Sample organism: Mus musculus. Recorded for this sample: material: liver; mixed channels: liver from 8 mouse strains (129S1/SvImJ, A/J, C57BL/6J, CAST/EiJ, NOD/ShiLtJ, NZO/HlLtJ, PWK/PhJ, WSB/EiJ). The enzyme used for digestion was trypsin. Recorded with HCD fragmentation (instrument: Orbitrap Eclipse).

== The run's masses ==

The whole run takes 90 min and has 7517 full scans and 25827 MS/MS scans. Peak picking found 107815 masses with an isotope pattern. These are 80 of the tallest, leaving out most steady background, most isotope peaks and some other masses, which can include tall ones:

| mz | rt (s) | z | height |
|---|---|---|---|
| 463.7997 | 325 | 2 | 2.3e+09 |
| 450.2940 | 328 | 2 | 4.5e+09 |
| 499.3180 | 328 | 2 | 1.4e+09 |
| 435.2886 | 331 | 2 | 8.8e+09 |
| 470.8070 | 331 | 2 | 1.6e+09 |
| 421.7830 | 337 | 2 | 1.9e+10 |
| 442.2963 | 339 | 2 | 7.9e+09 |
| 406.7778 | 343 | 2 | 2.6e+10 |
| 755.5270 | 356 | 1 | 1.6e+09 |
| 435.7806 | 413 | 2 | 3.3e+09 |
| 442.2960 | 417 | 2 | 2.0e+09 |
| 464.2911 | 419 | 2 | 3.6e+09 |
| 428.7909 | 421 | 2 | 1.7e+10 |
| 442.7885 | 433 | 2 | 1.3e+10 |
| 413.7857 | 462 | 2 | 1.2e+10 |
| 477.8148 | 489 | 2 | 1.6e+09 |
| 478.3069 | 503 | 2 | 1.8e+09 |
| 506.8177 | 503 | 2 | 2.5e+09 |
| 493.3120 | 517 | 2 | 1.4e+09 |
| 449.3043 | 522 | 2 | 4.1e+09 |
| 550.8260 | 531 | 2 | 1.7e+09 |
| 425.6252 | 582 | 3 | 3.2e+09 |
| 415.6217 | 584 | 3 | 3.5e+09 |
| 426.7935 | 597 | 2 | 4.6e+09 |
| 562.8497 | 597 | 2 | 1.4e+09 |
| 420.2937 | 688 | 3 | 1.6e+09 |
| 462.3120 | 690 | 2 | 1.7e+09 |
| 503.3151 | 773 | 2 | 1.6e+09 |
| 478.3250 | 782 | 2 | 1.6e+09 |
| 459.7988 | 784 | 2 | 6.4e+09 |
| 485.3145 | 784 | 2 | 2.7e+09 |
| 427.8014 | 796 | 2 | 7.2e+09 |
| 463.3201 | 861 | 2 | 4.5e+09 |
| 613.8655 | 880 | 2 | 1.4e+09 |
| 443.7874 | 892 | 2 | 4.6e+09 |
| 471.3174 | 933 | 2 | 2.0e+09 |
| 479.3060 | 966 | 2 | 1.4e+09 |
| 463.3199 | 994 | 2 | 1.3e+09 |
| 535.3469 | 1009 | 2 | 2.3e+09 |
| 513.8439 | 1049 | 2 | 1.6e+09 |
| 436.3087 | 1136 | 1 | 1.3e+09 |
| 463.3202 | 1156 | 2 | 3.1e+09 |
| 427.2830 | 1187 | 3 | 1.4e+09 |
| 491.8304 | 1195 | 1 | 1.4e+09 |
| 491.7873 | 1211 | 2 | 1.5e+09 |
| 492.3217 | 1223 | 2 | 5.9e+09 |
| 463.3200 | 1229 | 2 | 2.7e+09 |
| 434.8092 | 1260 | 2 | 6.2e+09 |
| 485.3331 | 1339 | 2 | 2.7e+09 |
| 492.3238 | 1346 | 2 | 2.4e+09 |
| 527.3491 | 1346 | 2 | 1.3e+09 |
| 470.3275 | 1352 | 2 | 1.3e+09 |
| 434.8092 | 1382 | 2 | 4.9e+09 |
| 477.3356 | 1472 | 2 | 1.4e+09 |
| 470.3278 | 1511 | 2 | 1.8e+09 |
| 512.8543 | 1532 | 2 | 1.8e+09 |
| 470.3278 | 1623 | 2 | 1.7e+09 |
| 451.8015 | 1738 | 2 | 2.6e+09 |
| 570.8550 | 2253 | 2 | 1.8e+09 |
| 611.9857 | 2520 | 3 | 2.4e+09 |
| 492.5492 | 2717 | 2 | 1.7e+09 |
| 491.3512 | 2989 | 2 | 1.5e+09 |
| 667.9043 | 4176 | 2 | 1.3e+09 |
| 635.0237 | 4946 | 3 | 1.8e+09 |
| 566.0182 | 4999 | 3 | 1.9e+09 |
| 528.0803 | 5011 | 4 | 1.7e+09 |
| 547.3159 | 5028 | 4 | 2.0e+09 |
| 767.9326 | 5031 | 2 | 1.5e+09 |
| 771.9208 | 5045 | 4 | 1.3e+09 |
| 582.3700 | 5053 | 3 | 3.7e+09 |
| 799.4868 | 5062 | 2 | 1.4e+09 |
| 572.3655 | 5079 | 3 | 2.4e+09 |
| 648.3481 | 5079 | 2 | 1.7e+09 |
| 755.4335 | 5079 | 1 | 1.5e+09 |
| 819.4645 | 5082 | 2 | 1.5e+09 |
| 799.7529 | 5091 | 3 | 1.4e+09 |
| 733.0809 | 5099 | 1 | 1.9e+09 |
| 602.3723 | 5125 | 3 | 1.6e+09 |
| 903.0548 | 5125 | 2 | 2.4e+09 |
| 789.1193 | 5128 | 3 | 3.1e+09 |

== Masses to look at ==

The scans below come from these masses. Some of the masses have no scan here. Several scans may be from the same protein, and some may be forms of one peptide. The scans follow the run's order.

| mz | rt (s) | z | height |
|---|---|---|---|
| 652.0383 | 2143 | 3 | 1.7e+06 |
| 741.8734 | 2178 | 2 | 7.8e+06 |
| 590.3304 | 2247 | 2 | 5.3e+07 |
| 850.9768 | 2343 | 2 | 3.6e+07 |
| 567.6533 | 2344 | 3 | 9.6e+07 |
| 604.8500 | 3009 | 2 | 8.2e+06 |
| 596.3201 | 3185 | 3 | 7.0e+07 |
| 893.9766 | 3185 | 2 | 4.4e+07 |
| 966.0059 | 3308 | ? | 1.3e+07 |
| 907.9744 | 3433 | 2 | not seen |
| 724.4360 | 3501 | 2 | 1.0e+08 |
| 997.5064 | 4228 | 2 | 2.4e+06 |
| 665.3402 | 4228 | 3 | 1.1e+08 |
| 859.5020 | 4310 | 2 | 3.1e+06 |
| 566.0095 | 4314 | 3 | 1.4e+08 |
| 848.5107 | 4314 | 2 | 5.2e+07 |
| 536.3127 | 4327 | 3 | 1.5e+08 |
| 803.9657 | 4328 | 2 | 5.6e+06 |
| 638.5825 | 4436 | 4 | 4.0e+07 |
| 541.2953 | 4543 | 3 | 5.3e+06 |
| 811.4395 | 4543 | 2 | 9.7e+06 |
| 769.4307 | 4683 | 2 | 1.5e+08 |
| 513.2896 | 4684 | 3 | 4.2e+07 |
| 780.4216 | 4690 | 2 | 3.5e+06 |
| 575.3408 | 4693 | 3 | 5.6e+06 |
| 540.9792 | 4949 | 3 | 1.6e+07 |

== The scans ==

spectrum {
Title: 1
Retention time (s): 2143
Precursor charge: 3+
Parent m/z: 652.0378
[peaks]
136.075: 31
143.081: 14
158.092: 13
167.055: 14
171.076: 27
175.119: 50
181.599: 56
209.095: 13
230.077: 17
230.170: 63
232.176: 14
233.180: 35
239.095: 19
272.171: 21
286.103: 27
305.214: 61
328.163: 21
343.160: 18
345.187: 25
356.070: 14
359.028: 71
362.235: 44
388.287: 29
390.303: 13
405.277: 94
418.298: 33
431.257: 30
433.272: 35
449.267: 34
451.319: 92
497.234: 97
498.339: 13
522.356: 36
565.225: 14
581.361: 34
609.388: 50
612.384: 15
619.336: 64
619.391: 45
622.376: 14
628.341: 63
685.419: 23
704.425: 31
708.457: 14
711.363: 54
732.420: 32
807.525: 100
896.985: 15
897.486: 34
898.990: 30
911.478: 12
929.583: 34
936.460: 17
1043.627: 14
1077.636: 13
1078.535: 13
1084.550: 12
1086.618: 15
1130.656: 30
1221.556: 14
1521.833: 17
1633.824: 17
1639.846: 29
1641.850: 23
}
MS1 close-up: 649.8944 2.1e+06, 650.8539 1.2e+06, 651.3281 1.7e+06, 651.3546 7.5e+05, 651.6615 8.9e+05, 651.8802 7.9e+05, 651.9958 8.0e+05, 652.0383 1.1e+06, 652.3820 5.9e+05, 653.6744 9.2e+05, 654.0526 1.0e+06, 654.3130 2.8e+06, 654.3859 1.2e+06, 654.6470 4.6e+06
Marked peaks:
ion	m/z
y1 +R	175.12
y2 +P	272.17
y5 +PQK(tmtpro)	929.58
y6 +N	1043.63
y7 +S	1130.66
y8(2+) +I	622.38
y10 +YD	1521.83
b1 +(tmtpro)-Q	433.27
b3 +YD	711.36
b5 +IS	911.48
y1-NH3	158.09
a1	405.28
imm(Y)	136.08
tag ion	305.21
Sequences that fit:
#1 (tmtpro)-QYDISNPQK(tmtpro)PR, probability 0.99
Source protein: Selenium-binding protein 2 (Selenbp2, Q63836) (or a close relative)

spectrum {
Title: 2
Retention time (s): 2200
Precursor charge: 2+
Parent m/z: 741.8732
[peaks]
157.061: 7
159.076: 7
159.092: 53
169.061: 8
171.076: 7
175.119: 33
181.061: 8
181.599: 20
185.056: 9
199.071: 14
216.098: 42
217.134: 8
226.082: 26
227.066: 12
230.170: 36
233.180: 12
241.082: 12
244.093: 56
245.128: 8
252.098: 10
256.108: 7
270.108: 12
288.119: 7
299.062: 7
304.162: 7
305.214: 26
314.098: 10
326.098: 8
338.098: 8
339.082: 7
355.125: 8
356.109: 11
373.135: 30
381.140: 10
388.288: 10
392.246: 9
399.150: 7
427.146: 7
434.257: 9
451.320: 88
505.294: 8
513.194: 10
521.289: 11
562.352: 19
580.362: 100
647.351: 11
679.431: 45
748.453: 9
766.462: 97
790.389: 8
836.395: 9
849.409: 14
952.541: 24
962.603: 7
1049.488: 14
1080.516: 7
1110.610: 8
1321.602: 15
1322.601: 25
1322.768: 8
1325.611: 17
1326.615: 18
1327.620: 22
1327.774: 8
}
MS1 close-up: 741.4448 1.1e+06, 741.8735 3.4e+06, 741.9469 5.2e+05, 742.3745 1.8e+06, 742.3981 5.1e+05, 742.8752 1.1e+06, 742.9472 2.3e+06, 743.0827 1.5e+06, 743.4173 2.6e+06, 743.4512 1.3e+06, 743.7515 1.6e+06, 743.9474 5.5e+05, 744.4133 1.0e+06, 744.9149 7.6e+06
Marked peaks:
ion	m/z
y1 +K(tmtpro)	451.32
y2 +E	580.36
y3 +V	679.43
y4 +S	766.46
y5 +W	952.54
y7 +GT	1110.61
b2 +NE	244.09
b3 +E	373.14
y2-H2O	562.35
y4-H2O	748.45
b2-H2O	226.08
b2-NH3	227.07
b3-H2O	355.13
b3-NH3	356.11
b5-H2O	513.19
a2	216.10
int GT	159.08
int EGT-H2O	270.11
int EGT	288.12
imm(W)	159.09
tag ion	305.21
Sequences that fit:
#1 NEEGTWSVEK(tmtpro), probability 0.99
Source protein: Selenium-binding protein 2 (Selenbp2, Q63836)

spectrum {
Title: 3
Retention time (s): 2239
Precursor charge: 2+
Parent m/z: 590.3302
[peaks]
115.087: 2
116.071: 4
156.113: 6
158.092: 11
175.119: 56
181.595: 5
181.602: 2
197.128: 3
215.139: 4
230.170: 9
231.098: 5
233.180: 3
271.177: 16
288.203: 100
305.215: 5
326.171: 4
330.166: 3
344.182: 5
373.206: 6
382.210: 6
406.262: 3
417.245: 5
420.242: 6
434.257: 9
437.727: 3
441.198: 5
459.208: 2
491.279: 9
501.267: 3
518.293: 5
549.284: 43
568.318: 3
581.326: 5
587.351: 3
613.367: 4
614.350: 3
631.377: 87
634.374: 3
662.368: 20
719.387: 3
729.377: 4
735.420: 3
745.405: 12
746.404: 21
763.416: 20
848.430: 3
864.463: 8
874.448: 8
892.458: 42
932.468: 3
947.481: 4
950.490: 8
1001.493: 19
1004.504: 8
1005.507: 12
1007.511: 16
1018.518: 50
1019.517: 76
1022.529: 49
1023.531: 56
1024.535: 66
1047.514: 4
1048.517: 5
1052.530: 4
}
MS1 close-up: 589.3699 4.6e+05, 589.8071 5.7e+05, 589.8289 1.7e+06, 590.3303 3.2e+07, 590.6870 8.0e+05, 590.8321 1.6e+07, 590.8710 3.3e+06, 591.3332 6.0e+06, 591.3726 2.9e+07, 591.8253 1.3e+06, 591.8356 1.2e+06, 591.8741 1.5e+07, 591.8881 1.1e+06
Marked peaks:
ion	m/z
y1 +R	175.12
y2 +I	288.20
y3 +E	417.25
y4 +T	518.29
y5 +L	631.38
y6 +D	746.40
b1 +(tmtpro)-E	434.26
b2 +D	549.28
b3 +L	662.37
b4 +T	763.42
b5 +E	892.46
y1-NH3	158.09
y2-NH3	271.18
y4-NH3	501.27
y5-H2O	613.37
y5-NH3	614.35
y6-NH3	729.38
b4-H2O	745.41
b5-H2O	874.45
a1	406.26
a3	634.37
a4	735.42
a5	864.46
precursor-H2O(2+)	581.33
int LT-H2O	197.13
int LT	215.14
int TE	231.10
int LTE-H2O	326.17
int DLT	330.17
int LTE	344.18
int DLTE	459.21
tag ion	305.22
Sequences that fit:
#1 (tmtpro)-EDLTEIR, probability 0.99
Source protein: Large ribosomal subunit protein uL10 (Rplp0, P14869)

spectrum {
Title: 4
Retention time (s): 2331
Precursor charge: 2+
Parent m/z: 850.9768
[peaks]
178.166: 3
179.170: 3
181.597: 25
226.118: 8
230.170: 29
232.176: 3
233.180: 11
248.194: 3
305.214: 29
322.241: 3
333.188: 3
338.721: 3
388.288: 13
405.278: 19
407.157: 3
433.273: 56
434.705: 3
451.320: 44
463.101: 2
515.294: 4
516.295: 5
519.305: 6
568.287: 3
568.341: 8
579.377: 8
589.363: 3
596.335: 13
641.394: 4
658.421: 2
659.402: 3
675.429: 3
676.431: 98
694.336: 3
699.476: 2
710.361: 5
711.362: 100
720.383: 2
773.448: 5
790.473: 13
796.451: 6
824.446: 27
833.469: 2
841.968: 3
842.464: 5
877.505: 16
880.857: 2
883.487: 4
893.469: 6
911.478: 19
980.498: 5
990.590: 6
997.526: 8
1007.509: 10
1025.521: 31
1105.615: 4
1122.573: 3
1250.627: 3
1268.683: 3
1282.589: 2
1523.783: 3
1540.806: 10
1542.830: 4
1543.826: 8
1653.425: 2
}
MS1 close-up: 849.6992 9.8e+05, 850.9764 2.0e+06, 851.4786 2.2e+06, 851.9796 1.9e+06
Relative to scan 1, this peptide measures about 253.15 Da lighter. Shared peaks include scan 1's b1, b3 and b5. Moved by the same mass: scan 1's y5 to 676.43 (y3 here), y6 to 790.47 (y4 here), y7 to 877.51 (y5 here), y10 to 1268.68 (y8 here).
Marked peaks:
ion	m/z
y1 +K(tmtpro)	451.32
y2 +Q	579.38
y3 +P	676.43
y4 +N	790.47
y5 +S	877.51
y6 +I	990.59
y7 +D	1105.62
y8 +Y	1268.68
b1 +(tmtpro)-Q	433.27
b2 +Y	596.34
b3 +D	711.36
b4 +I	824.45
b5 +S	911.48
b6 +N	1025.52
b7 +P	1122.57
b8 +Q	1250.63
y3-H2O	658.42
y3-NH3	659.40
y4-NH3	773.45
b3-NH3	694.34
b5-H2O	893.47
b6-H2O	1007.51
a1	405.28
a2	568.34
a4	796.45
a5	883.49
a6	997.53
precursor-H2O(2+)	841.97
precursor-NH3(2+)	842.46
int PQ	226.12
tag ion	305.21
Sequences that fit:
#1 (tmtpro)-QYDISNPQK(tmtpro), probability 0.99
Source protein: Selenium-binding protein 2 (Selenbp2, Q63836) (or a close relative)

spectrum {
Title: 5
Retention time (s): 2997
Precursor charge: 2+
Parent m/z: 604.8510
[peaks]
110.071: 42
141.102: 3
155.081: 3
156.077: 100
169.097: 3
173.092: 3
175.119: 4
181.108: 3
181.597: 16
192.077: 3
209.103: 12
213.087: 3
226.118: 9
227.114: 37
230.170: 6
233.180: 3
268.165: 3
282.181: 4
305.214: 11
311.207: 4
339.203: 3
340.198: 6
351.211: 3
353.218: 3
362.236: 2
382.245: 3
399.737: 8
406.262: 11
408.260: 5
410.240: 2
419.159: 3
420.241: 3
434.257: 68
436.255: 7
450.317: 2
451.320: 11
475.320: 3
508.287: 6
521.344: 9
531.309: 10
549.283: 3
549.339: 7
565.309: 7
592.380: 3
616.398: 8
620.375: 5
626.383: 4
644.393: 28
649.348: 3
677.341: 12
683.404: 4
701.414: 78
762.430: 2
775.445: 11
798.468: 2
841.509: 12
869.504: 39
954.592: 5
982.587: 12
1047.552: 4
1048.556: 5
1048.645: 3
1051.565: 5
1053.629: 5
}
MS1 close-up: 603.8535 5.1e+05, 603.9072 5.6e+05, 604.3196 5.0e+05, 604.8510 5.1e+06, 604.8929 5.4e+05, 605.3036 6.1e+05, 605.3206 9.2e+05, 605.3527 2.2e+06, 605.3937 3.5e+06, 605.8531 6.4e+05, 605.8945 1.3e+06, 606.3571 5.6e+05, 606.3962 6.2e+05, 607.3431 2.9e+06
Marked peaks:
ion	m/z
y1 +H	156.08
y2 +A	227.11
y3 +L	340.20
y5 +PA	508.29
y6 +G	565.31
y8 +PL	775.45
b1 +(tmtpro)-E	434.26
b2 +P	531.31
b3 +L	644.39
b4 +G	701.41
b5 +P	798.47
b6 +A	869.50
b7 +L	982.59
b8 +A	1053.63
y2-H2O	209.10
b3-H2O	626.38
b4-H2O	683.40
a1	406.26
a3	616.40
a6	841.51
a7	954.59
int PA-CO	141.10
int GP	155.08
int PA	169.10
int GPA	226.12
int PLG	268.17
int PAL	282.18
int LGPA	339.20
int PALA	353.22
int PLGPA	436.26
int PLGPAL	549.34
imm(H)	110.07
tag ion	305.21
Sequences that fit:
#1 (tmtpro)-EPLGPALAH, probability 0.99
Source protein: Selenium-binding protein 2 (Selenbp2, Q63836) (or a close relative)

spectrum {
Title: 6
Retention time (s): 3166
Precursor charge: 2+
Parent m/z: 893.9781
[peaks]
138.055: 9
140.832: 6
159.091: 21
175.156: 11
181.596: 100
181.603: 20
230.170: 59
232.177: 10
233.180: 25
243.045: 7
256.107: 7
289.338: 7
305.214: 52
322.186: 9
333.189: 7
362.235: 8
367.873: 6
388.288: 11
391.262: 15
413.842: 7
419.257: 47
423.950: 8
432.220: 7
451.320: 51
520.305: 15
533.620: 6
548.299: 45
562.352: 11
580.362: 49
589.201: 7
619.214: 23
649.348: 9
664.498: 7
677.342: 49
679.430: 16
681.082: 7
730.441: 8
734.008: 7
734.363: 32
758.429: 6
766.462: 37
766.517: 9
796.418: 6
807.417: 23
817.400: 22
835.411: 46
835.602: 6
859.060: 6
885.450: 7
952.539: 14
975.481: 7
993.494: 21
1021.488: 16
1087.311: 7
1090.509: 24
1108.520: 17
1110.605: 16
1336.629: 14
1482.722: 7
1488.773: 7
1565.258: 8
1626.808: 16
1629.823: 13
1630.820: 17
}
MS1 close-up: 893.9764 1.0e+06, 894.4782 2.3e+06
Against scan 2, the neutral mass is about 304.21 Da heavier. Recurring here: that scan's y1, y2, y3, y4, y5 and y7. Shifted by that mass: scan 2's b2 to 548.30, b3 to 677.34.
Marked peaks:
ion	m/z
y1 +K(tmtpro)	451.32
y2 +E	580.36
y3 +V	679.43
y4 +S	766.46
y5 +W	952.54
y7 +GT	1110.61
b1 +(tmtpro)-N	419.26
b2 +E	548.30
b3 +E	677.34
b4 +G	734.36
b5 +T	835.41
b6 +W	1021.49
b7 +S	1108.52
b9 +VE	1336.63
y2-H2O	562.35
b5-H2O	817.40
b7-H2O	1090.51
a1	391.26
a2	520.31
a3	649.35
a5	807.42
a6	993.49
imm(W)	159.09
tag ion	305.21
Sequences that fit:
#1 (tmtpro)-NEEGTWSVEK(tmtpro), probability 0.99
Source protein: Selenium-binding protein 2 (Selenbp2, Q63836)

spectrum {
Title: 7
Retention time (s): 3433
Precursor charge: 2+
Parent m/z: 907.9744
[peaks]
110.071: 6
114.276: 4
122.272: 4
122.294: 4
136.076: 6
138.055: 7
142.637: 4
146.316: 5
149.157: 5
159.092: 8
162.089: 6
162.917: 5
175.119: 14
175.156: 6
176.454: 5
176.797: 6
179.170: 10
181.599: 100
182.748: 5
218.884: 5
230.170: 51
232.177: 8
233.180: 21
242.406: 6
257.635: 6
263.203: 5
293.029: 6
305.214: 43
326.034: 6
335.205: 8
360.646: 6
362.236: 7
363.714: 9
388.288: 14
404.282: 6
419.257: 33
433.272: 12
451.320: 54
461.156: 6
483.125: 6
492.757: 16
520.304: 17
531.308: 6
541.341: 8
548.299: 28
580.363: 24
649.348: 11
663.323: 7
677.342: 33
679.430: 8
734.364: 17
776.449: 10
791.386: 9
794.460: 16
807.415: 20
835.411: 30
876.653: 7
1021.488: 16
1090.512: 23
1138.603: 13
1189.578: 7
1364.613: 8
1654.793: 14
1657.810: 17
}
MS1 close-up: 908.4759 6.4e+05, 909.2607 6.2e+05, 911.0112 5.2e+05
Against scan 6, the neutral mass is about 27.99 Da heavier. The peaks in common include scan 6's b2, b3, b4, b5, b6, y1, y2 and y3. Shifted by that mass: that scan's y4 to 794.46, y7 to 1138.60.
Marked peaks:
ion	m/z
y1 +K(tmtpro)	451.32
y2 +E	580.36
y3 +V	679.43
y4 +S(fo)	794.46
y7 +GTW	1138.60
b1 +(tmtpro)-N	419.26
b2 +E	548.30
b3 +E	677.34
b4 +G	734.36
b5 +T	835.41
b6 +W	1021.49
y4-H2O	776.45
a2	520.30
a3	649.35
a5	807.42
imm(W)	159.09
tag ion	305.21
Sequences that fit:
#1 (tmtpro)-NEEGTWS(fo)VEK(tmtpro), probability 0.90
Source protein: Selenium-binding protein 2 (Selenbp2, Q63836)

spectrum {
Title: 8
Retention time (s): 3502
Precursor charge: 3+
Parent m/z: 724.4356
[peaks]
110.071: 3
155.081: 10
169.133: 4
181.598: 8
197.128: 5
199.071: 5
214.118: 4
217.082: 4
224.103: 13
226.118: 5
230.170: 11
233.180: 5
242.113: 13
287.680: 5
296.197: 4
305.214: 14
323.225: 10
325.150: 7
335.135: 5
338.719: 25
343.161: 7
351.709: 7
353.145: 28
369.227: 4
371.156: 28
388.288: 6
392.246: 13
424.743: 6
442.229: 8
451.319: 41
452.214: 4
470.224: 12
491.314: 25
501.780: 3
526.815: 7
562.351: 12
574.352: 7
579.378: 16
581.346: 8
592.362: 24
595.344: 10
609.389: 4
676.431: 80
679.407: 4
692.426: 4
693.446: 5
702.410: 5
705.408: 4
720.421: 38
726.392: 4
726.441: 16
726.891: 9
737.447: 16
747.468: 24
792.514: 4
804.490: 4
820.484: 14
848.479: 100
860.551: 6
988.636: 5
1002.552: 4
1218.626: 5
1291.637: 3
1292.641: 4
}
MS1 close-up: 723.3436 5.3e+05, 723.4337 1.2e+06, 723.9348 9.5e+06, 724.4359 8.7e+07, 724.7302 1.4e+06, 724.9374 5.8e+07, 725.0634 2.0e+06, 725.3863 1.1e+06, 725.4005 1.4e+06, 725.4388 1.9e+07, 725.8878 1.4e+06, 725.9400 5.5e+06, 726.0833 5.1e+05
Marked peaks: none
Sequences that fit: unassigned

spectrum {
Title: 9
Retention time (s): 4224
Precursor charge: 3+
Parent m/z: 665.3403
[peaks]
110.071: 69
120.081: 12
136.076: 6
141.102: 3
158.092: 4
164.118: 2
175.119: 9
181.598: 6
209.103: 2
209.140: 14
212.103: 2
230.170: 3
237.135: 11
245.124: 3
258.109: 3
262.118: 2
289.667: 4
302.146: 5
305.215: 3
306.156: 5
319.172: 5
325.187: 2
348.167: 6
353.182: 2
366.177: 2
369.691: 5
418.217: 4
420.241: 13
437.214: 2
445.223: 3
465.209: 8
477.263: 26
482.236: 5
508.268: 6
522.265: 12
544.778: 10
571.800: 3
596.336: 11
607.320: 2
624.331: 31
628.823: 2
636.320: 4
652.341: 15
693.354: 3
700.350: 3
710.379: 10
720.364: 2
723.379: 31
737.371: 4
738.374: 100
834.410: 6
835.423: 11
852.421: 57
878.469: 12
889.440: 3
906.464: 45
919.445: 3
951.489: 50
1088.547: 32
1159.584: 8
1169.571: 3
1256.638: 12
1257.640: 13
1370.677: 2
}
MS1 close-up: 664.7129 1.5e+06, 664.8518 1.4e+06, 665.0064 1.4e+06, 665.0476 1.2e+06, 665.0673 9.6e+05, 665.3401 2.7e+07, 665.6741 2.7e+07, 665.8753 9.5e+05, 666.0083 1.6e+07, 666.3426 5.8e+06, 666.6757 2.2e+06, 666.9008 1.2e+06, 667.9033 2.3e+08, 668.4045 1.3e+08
Marked peaks:
ion	m/z
y1 +R	175.12
y3 +GS	319.17
y4 +Y	482.24
y6 +GL	652.34
y7 +A	723.38
y8 +E	852.42
y9 +V	951.49
y10 +H	1088.55
y10(2+)	544.78
y11 +A	1159.58
y12 +P	1256.64
y12(2+)	628.82
y13 +N	1370.68
b1 +(tmtpro)-D	420.24
b2 +G	477.26
b3 +F	624.33
b4 +N	738.37
b5 +P	835.42
b6 +A	906.46
b7(2+) +H	522.27
b8(2+) +V	571.80
b9(2+) +E	636.32
b11(2+) +AG	700.35
y1-NH3	158.09
y2-NH3	245.12
y3-NH3	302.15
y4-NH3	465.21
y8-H2O	834.41
b4-H2O	720.36
b6-NH3	889.44
a3	596.34
a4	710.38
a6	878.47
int AH	209.10
int HV-CO	209.14
int NP	212.10
int HV	237.14
int EAG	258.11
int FN	262.12
int PAH	306.16
int HVE-H2O	348.17
int HVE	366.18
int AHVE	437.21
imm(H)	110.07
imm(F)	120.08
imm(Y)	136.08
tag ion	305.22
y12+i	1257.64
Sequences that fit:
#1 (tmtpro)-DGFNPAHVEAGLYGSR, probability 0.99
Source protein: Selenium-binding protein 2 (Selenbp2, Q63836) (or a close relative)

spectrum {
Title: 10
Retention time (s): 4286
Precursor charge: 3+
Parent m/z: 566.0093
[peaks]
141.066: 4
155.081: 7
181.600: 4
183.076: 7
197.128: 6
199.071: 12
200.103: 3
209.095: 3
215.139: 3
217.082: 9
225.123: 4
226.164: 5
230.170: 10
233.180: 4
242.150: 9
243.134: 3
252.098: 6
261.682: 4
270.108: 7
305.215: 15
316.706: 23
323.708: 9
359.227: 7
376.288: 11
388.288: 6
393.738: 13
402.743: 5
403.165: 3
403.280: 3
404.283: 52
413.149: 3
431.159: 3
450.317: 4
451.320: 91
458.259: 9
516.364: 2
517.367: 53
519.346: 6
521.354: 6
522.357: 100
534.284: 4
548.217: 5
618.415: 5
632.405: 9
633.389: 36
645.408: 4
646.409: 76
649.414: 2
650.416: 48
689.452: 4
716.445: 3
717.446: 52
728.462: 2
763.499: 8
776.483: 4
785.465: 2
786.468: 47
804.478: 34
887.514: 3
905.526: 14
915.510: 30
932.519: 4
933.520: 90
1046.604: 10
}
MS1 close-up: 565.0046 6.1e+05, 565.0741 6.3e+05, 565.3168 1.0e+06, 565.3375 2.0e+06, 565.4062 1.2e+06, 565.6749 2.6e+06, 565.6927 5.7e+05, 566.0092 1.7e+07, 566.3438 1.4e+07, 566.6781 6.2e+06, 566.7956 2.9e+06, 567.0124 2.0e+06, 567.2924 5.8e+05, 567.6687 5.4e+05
Marked peaks:
ion	m/z
y1 +K(tmtpro)	451.32
y1(2+)	226.16
y2 +A	522.36
y2(2+)	261.68
y3 +Q	650.42
y4 +I	763.50
b1 +(tmtpro)-V	404.28
b2 +I	517.37
b3 +E	646.41
b4 +A	717.45
b5 +S	804.48
b6 +E	933.52
b7 +I	1046.60
y3-H2O	632.41
y3-NH3	633.39
b5-H2O	786.47
b6-H2O	915.51
a1	376.29
a3	618.42
a4	689.45
a5	776.48
a6	905.53
int SE-H2O	199.07
int QA	200.10
int IE-CO	215.14
int SE	217.08
int IE-H2O	225.12
int IQ	242.15
int IE	243.13
tag ion	305.22
Sequences that fit:
#1 (tmtpro)-VIEASEIQAK(tmtpro), probability 0.99
Source protein: Selenium-binding protein 2 (Selenbp2, Q63836) (or a close relative)

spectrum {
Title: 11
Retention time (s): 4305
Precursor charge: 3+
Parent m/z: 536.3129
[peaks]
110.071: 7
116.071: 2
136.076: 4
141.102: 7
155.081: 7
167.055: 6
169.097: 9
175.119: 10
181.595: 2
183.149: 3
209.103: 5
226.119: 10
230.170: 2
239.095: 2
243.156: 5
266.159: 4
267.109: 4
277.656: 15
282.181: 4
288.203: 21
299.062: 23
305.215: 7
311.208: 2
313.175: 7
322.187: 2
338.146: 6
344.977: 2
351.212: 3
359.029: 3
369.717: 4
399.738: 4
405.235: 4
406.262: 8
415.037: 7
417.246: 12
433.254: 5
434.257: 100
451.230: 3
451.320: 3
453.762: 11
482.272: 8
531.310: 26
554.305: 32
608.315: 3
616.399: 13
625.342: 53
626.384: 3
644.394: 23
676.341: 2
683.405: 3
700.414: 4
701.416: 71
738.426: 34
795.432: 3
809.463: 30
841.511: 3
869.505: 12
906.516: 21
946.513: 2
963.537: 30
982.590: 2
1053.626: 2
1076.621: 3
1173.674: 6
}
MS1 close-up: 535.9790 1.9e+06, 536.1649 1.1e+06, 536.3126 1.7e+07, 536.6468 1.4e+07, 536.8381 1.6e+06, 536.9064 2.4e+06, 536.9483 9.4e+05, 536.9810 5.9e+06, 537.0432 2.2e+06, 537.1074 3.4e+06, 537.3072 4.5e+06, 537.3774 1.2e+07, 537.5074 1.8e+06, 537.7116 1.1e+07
Relative to scan 5, this peptide measures about 398.23 Da heavier. Shared peaks include that scan's b1, b2, b3, b4, b6, b7 and b8. Moved by the same mass: scan 5's y1 to 554.31 (y4 here), y2 to 625.34 (y5 here), y3 to 738.43 (y6 here), y5 to 906.52 (y8 here), y6 to 963.54 (y9 here).
Marked peaks:
ion	m/z
y1 +R	175.12
y2 +L	288.20
y3 +E	417.25
y4 +H	554.31
y4(2+)	277.66
y5 +A	625.34
y5(2+)	313.18
y6 +L	738.43
y6(2+)	369.72
y7 +A	809.46
y7(2+)	405.24
y8 +P	906.52
y8(2+)	453.76
y9 +G	963.54
y9(2+)	482.27
y10 +L	1076.62
y11 +P	1173.67
b1 +(tmtpro)-E	434.26
b2 +P	531.31
b3 +L	644.39
b4 +G	701.42
b6 +PA	869.51
b7 +L	982.59
b8 +A	1053.63
y5-NH3	608.32
y9-NH3	946.51
b3-H2O	626.38
b4-H2O	683.41
a1	406.26
a3	616.40
a6	841.51
int PA-CO	141.10
int GP	155.08
int PA	169.10
int AH	209.10
int GPA	226.12
int HE	267.11
int PAL	282.18
int LAH	322.19
int AHE	338.15
int LAHE	451.23
imm(H)	110.07
tag ion	305.22
Sequences that fit:
#1 (tmtpro)-EPLGPALAHELR, probability 0.99
Source protein: Selenium-binding protein 2 (Selenbp2, Q63836) (or a close relative)

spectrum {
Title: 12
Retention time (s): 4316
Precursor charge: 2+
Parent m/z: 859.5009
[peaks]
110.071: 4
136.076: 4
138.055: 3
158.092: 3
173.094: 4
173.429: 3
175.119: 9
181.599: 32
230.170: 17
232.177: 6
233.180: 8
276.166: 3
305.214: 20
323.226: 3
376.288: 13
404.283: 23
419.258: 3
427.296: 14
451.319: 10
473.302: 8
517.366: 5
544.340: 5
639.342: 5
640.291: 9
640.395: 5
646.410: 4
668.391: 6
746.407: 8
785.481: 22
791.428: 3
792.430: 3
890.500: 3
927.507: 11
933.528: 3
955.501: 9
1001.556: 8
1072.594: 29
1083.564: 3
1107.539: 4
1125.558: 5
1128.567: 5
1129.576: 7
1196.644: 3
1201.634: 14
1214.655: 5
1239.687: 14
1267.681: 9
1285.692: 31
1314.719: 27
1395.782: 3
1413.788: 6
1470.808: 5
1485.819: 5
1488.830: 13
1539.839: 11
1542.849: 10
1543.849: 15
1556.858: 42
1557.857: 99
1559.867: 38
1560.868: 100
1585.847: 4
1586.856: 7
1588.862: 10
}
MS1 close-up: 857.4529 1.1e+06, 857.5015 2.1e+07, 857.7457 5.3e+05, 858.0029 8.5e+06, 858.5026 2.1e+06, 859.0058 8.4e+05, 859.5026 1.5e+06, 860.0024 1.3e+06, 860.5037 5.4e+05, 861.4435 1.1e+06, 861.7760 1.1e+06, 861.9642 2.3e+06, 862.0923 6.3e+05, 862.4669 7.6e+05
Relative to scan 10, the neutral mass is about 21.98 Da heavier. The peaks in common include scan 10's b1, b2, b3 and y1. Shifted by that mass: scan 10's b6 to 955.50.
Marked peaks:
ion	m/z
y1 +K(tmtpro)	451.32
y6	1001.56
y7 +A	1072.59
y8 +E	1201.63
y9 +I	1314.72
b1 +(tmtpro)-V	404.28
b2 +I	517.37
b3 +E	646.41
b6 +ASE(na)	955.50
b8 +IQ	1196.64
b9 +A	1267.68
a1	376.29
a6	927.51
a9	1239.69
tag ion	305.21
Sequences that fit:
#1 (tmtpro)-VIEASEIQAK(tmtpro) + a sodium ion in place of a proton (+21.982 Da) (site open), probability 0.90
Source protein: Selenium-binding protein 2 (Selenbp2, Q63836) (or a close relative)

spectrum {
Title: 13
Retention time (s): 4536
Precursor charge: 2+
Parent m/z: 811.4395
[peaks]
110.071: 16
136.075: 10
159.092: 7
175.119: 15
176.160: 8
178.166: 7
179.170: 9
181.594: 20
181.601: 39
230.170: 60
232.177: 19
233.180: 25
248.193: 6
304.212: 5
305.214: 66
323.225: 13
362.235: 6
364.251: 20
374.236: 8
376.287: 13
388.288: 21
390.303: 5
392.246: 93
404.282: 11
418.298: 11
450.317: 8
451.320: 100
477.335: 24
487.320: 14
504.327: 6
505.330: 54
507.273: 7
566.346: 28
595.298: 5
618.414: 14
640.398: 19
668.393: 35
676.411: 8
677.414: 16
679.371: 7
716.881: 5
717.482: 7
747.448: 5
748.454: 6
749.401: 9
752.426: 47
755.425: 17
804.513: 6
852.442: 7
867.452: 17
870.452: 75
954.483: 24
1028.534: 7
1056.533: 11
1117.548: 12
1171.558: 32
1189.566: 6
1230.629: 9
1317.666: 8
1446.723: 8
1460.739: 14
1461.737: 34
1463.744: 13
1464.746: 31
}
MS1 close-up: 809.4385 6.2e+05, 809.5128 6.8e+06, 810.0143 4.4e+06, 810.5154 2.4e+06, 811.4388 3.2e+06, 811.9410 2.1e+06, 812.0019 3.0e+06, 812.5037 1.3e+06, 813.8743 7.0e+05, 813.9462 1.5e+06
Marked peaks:
ion	m/z
y1 +K(tmtpro)	451.32
y2 +D	566.35
y3 +W	752.43
y4 +D	867.45
y5 +S	954.48
y6 +Y	1117.55
y7 +L	1230.63
b1 +(tmtpro)-S	392.25
b2 +L	505.33
b3 +Y	668.39
b4 +S	755.43
b5 +D	870.45
b6 +W	1056.53
b7 +D	1171.56
b2-H2O	487.32
b5-H2O	852.44
a1	364.25
a2	477.34
a3	640.40
a6	1028.53
imm(Y)	136.08
imm(W)	159.09
tag ion	305.21
Sequences that fit:
#1 (tmtpro)-SLYSDWDK(tmtpro), probability 0.99
Source protein: Selenium-binding protein 2 (Selenbp2, Q63836)

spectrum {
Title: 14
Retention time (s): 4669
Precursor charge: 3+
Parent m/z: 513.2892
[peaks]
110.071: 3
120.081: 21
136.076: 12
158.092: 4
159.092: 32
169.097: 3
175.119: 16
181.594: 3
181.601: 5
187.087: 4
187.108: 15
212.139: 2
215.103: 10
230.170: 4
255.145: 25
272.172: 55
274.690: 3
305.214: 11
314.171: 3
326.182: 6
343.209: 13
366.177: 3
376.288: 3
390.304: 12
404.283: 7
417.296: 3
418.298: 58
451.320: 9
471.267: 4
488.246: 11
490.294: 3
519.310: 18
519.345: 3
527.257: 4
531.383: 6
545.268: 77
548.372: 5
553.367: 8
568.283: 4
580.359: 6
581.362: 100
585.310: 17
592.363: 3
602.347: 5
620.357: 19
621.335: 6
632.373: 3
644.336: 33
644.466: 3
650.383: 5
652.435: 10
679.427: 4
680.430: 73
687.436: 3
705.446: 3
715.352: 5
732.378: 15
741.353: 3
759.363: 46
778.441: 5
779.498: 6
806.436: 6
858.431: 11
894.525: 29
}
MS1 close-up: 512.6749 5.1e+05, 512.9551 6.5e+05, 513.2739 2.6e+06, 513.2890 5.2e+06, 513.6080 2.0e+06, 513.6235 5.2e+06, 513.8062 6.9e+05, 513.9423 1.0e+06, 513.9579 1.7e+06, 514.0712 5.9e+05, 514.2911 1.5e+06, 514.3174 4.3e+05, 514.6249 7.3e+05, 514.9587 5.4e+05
Marked peaks:
ion	m/z
y1 +R	175.12
y2 +P	272.17
y4 +SE	488.25
y5 +G	545.27
y6 +V	644.34
y7 +D	759.36
y8 +V	858.43
b1 +(tmtpro)-I	418.30
b2 +Y	581.36
b3 +V	680.43
b4 +V	779.50
b5 +D	894.53
y1-NH3	158.09
y2-NH3	255.15
y5-H2O	527.26
y7-H2O	741.35
a1	390.30
a2	553.37
a3	652.44
int VD-CO	187.11
int VD	215.10
int VVD	314.17
imm(Y)	136.08
tag ion	305.21
Sequences that fit:
#1 (tmtpro)-IYVVDVGSEPR, probability 0.99
Source protein: Selenium-binding protein 2 (Selenbp2, Q63836) (or a close relative)

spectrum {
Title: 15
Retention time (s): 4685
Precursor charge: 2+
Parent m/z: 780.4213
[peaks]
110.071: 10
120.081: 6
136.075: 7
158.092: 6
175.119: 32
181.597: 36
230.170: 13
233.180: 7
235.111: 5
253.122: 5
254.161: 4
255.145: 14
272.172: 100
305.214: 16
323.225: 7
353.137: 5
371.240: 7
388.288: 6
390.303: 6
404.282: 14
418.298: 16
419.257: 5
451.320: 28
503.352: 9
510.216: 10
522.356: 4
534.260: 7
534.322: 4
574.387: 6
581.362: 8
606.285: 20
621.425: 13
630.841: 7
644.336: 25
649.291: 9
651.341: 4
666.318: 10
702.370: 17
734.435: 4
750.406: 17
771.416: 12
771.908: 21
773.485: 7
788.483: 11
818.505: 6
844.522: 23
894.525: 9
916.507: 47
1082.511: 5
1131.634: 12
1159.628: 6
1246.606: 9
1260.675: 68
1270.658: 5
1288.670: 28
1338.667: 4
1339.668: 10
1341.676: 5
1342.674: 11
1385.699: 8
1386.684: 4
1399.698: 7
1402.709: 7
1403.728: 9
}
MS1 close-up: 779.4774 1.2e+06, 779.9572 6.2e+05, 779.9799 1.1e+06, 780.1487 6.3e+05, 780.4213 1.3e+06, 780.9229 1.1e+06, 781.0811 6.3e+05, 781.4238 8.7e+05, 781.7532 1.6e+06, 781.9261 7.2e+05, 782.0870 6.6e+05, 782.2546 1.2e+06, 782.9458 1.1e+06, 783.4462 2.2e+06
Against scan 14, the neutral mass is about 21.98 Da heavier. Shared peaks include that scan's b1, b2, y1, y2 and y6. Moved by the same mass: that scan's b5 to 916.51.
Marked peaks:
ion	m/z
y1 +R	175.12
y2 +P	272.17
y6	644.34
b1 +(tmtpro)-I	418.30
b2 +Y	581.36
b5 +VVD(na)	916.51
b8 +VGS	1159.63
b9 +E	1288.67
y1-NH3	158.09
y2-H2O	254.16
y2-NH3	255.15
b9-H2O	1270.66
a1	390.30
a8	1131.63
a9	1260.68
precursor-H2O(2+)	771.42
precursor-NH3(2+)	771.91
imm(Y)	136.08
tag ion	305.21
Sequences that fit:
#1 (tmtpro)-IYVVDVGSEPR, carrying a sodium ion in place of a proton (+21.982 Da) at an undetermined site, probability 0.90
Source protein: Selenium-binding protein 2 (Selenbp2, Q63836) (or a close relative)

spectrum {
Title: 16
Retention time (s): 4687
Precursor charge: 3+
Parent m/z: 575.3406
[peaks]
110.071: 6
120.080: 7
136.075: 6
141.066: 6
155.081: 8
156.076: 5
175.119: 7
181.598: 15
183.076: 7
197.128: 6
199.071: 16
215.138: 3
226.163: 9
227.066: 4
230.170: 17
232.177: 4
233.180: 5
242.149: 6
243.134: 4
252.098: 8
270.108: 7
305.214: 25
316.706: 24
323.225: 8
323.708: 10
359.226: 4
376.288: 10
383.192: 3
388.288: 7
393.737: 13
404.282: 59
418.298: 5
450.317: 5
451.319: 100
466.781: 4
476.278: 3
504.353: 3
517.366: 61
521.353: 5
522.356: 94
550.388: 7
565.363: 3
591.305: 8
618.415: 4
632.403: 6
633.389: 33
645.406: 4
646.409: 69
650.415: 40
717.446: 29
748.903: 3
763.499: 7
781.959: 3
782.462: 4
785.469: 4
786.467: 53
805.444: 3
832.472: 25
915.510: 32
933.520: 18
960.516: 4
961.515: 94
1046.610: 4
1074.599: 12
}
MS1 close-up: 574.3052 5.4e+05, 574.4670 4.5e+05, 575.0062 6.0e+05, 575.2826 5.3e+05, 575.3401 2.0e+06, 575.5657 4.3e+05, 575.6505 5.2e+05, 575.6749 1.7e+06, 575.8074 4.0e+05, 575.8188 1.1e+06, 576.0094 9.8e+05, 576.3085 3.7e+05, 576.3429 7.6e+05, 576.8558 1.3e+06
Relative to scan 10, this peptide measures about 27.99 Da heavier. Shared peaks include that scan's b2, b3, b4, y1, y1(2+), y2, y3 and y4. Moved by the same mass: that scan's b5 to 832.47, b6 to 961.52, b7 to 1074.60.
Marked peaks:
ion	m/z
y1 +K(tmtpro)	451.32
y1(2+)	226.16
y2 +A	522.36
y3 +Q	650.42
y4 +I	763.50
b1 +(tmtpro)-V	404.28
b2 +I	517.37
b3 +E	646.41
b4 +A	717.45
b5 +S(fo)	832.47
b6 +E	961.52
b7 +I	1074.60
y3-H2O	632.40
y3-NH3	633.39
a1	376.29
a3	618.42
a6	933.52
a7	1046.61
int IE-CO	215.14
int IQ	242.15
int IE	243.13
tag ion	305.21
Sequences that fit:
#1 (tmtpro)-VIEAS(fo)EIQAK(tmtpro), probability 0.90
Source protein: Selenium-binding protein 2 (Selenbp2, Q63836) (or a close relative)

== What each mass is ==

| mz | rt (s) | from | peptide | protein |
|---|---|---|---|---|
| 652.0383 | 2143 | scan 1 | (tmtpro)-QYDISNPQK(tmtpro)PR | Selenbp2 (or a close relative) |
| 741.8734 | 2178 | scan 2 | NEEGTWSVEK(tmtpro) | Selenbp2 |
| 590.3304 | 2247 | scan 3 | (tmtpro)-EDLTEIR | Rplp0 |
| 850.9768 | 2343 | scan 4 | (tmtpro)-QYDISNPQK(tmtpro) | Selenbp2 (or a close relative) |
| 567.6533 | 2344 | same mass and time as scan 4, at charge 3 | (tmtpro)-QYDISNPQK(tmtpro) | Selenbp2 (or a close relative) |
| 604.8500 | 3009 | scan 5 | (tmtpro)-EPLGPALAH | Selenbp2 (or a close relative) |
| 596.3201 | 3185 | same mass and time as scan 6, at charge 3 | (tmtpro)-NEEGTWSVEK(tmtpro) | Selenbp2 |
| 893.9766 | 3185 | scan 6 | (tmtpro)-NEEGTWSVEK(tmtpro) | Selenbp2 |
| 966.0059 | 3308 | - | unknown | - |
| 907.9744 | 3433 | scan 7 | (tmtpro)-NEEGTWS(fo)VEK(tmtpro) | Selenbp2 |
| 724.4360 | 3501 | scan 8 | unknown | - |
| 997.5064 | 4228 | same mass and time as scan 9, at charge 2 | (tmtpro)-DGFNPAHVEAGLYGSR | Selenbp2 (or a close relative) |
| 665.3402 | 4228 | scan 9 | (tmtpro)-DGFNPAHVEAGLYGSR | Selenbp2 (or a close relative) |
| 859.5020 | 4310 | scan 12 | (tmtpro)-VIEASEIQAK(tmtpro) plus a sodium ion in place of a proton (+21.982 Da), site not determined | Selenbp2 (or a close relative) |
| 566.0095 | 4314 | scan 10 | (tmtpro)-VIEASEIQAK(tmtpro) | Selenbp2 (or a close relative) |
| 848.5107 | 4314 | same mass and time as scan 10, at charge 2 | (tmtpro)-VIEASEIQAK(tmtpro) | Selenbp2 (or a close relative) |
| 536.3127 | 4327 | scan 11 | (tmtpro)-EPLGPALAHELR | Selenbp2 (or a close relative) |
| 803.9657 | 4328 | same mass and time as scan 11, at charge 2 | (tmtpro)-EPLGPALAHELR | Selenbp2 (or a close relative) |
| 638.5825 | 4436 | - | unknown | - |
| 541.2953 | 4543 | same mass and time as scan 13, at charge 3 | (tmtpro)-SLYSDWDK(tmtpro) | Selenbp2 |
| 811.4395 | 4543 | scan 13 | (tmtpro)-SLYSDWDK(tmtpro) | Selenbp2 |
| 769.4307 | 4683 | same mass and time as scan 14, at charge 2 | (tmtpro)-IYVVDVGSEPR | Selenbp2 (or a close relative) |
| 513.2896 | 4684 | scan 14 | (tmtpro)-IYVVDVGSEPR | Selenbp2 (or a close relative) |
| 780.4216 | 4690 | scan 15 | (tmtpro)-IYVVDVGSEPR, carrying a sodium ion in place of a proton (+21.982 Da) at an undetermined site | Selenbp2 (or a close relative) |
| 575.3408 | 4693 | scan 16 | (tmtpro)-VIEAS(fo)EIQAK(tmtpro) | Selenbp2 (or a close relative) |
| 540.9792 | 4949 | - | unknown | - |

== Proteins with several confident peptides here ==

- Scans 1, 2, 4, 5, 6, 7, 9, 10, 11, 12, 13, 14, 15 and 16: 9 peptides of Selenium-binding protein 2 (Selenbp2, Q63836). These scans cover residues 104-114, 121-130, 212-227, 280-289, 334-344, 404-411 and 449-460 of its 472 residues. 7 of the peptides could also come from a close relative.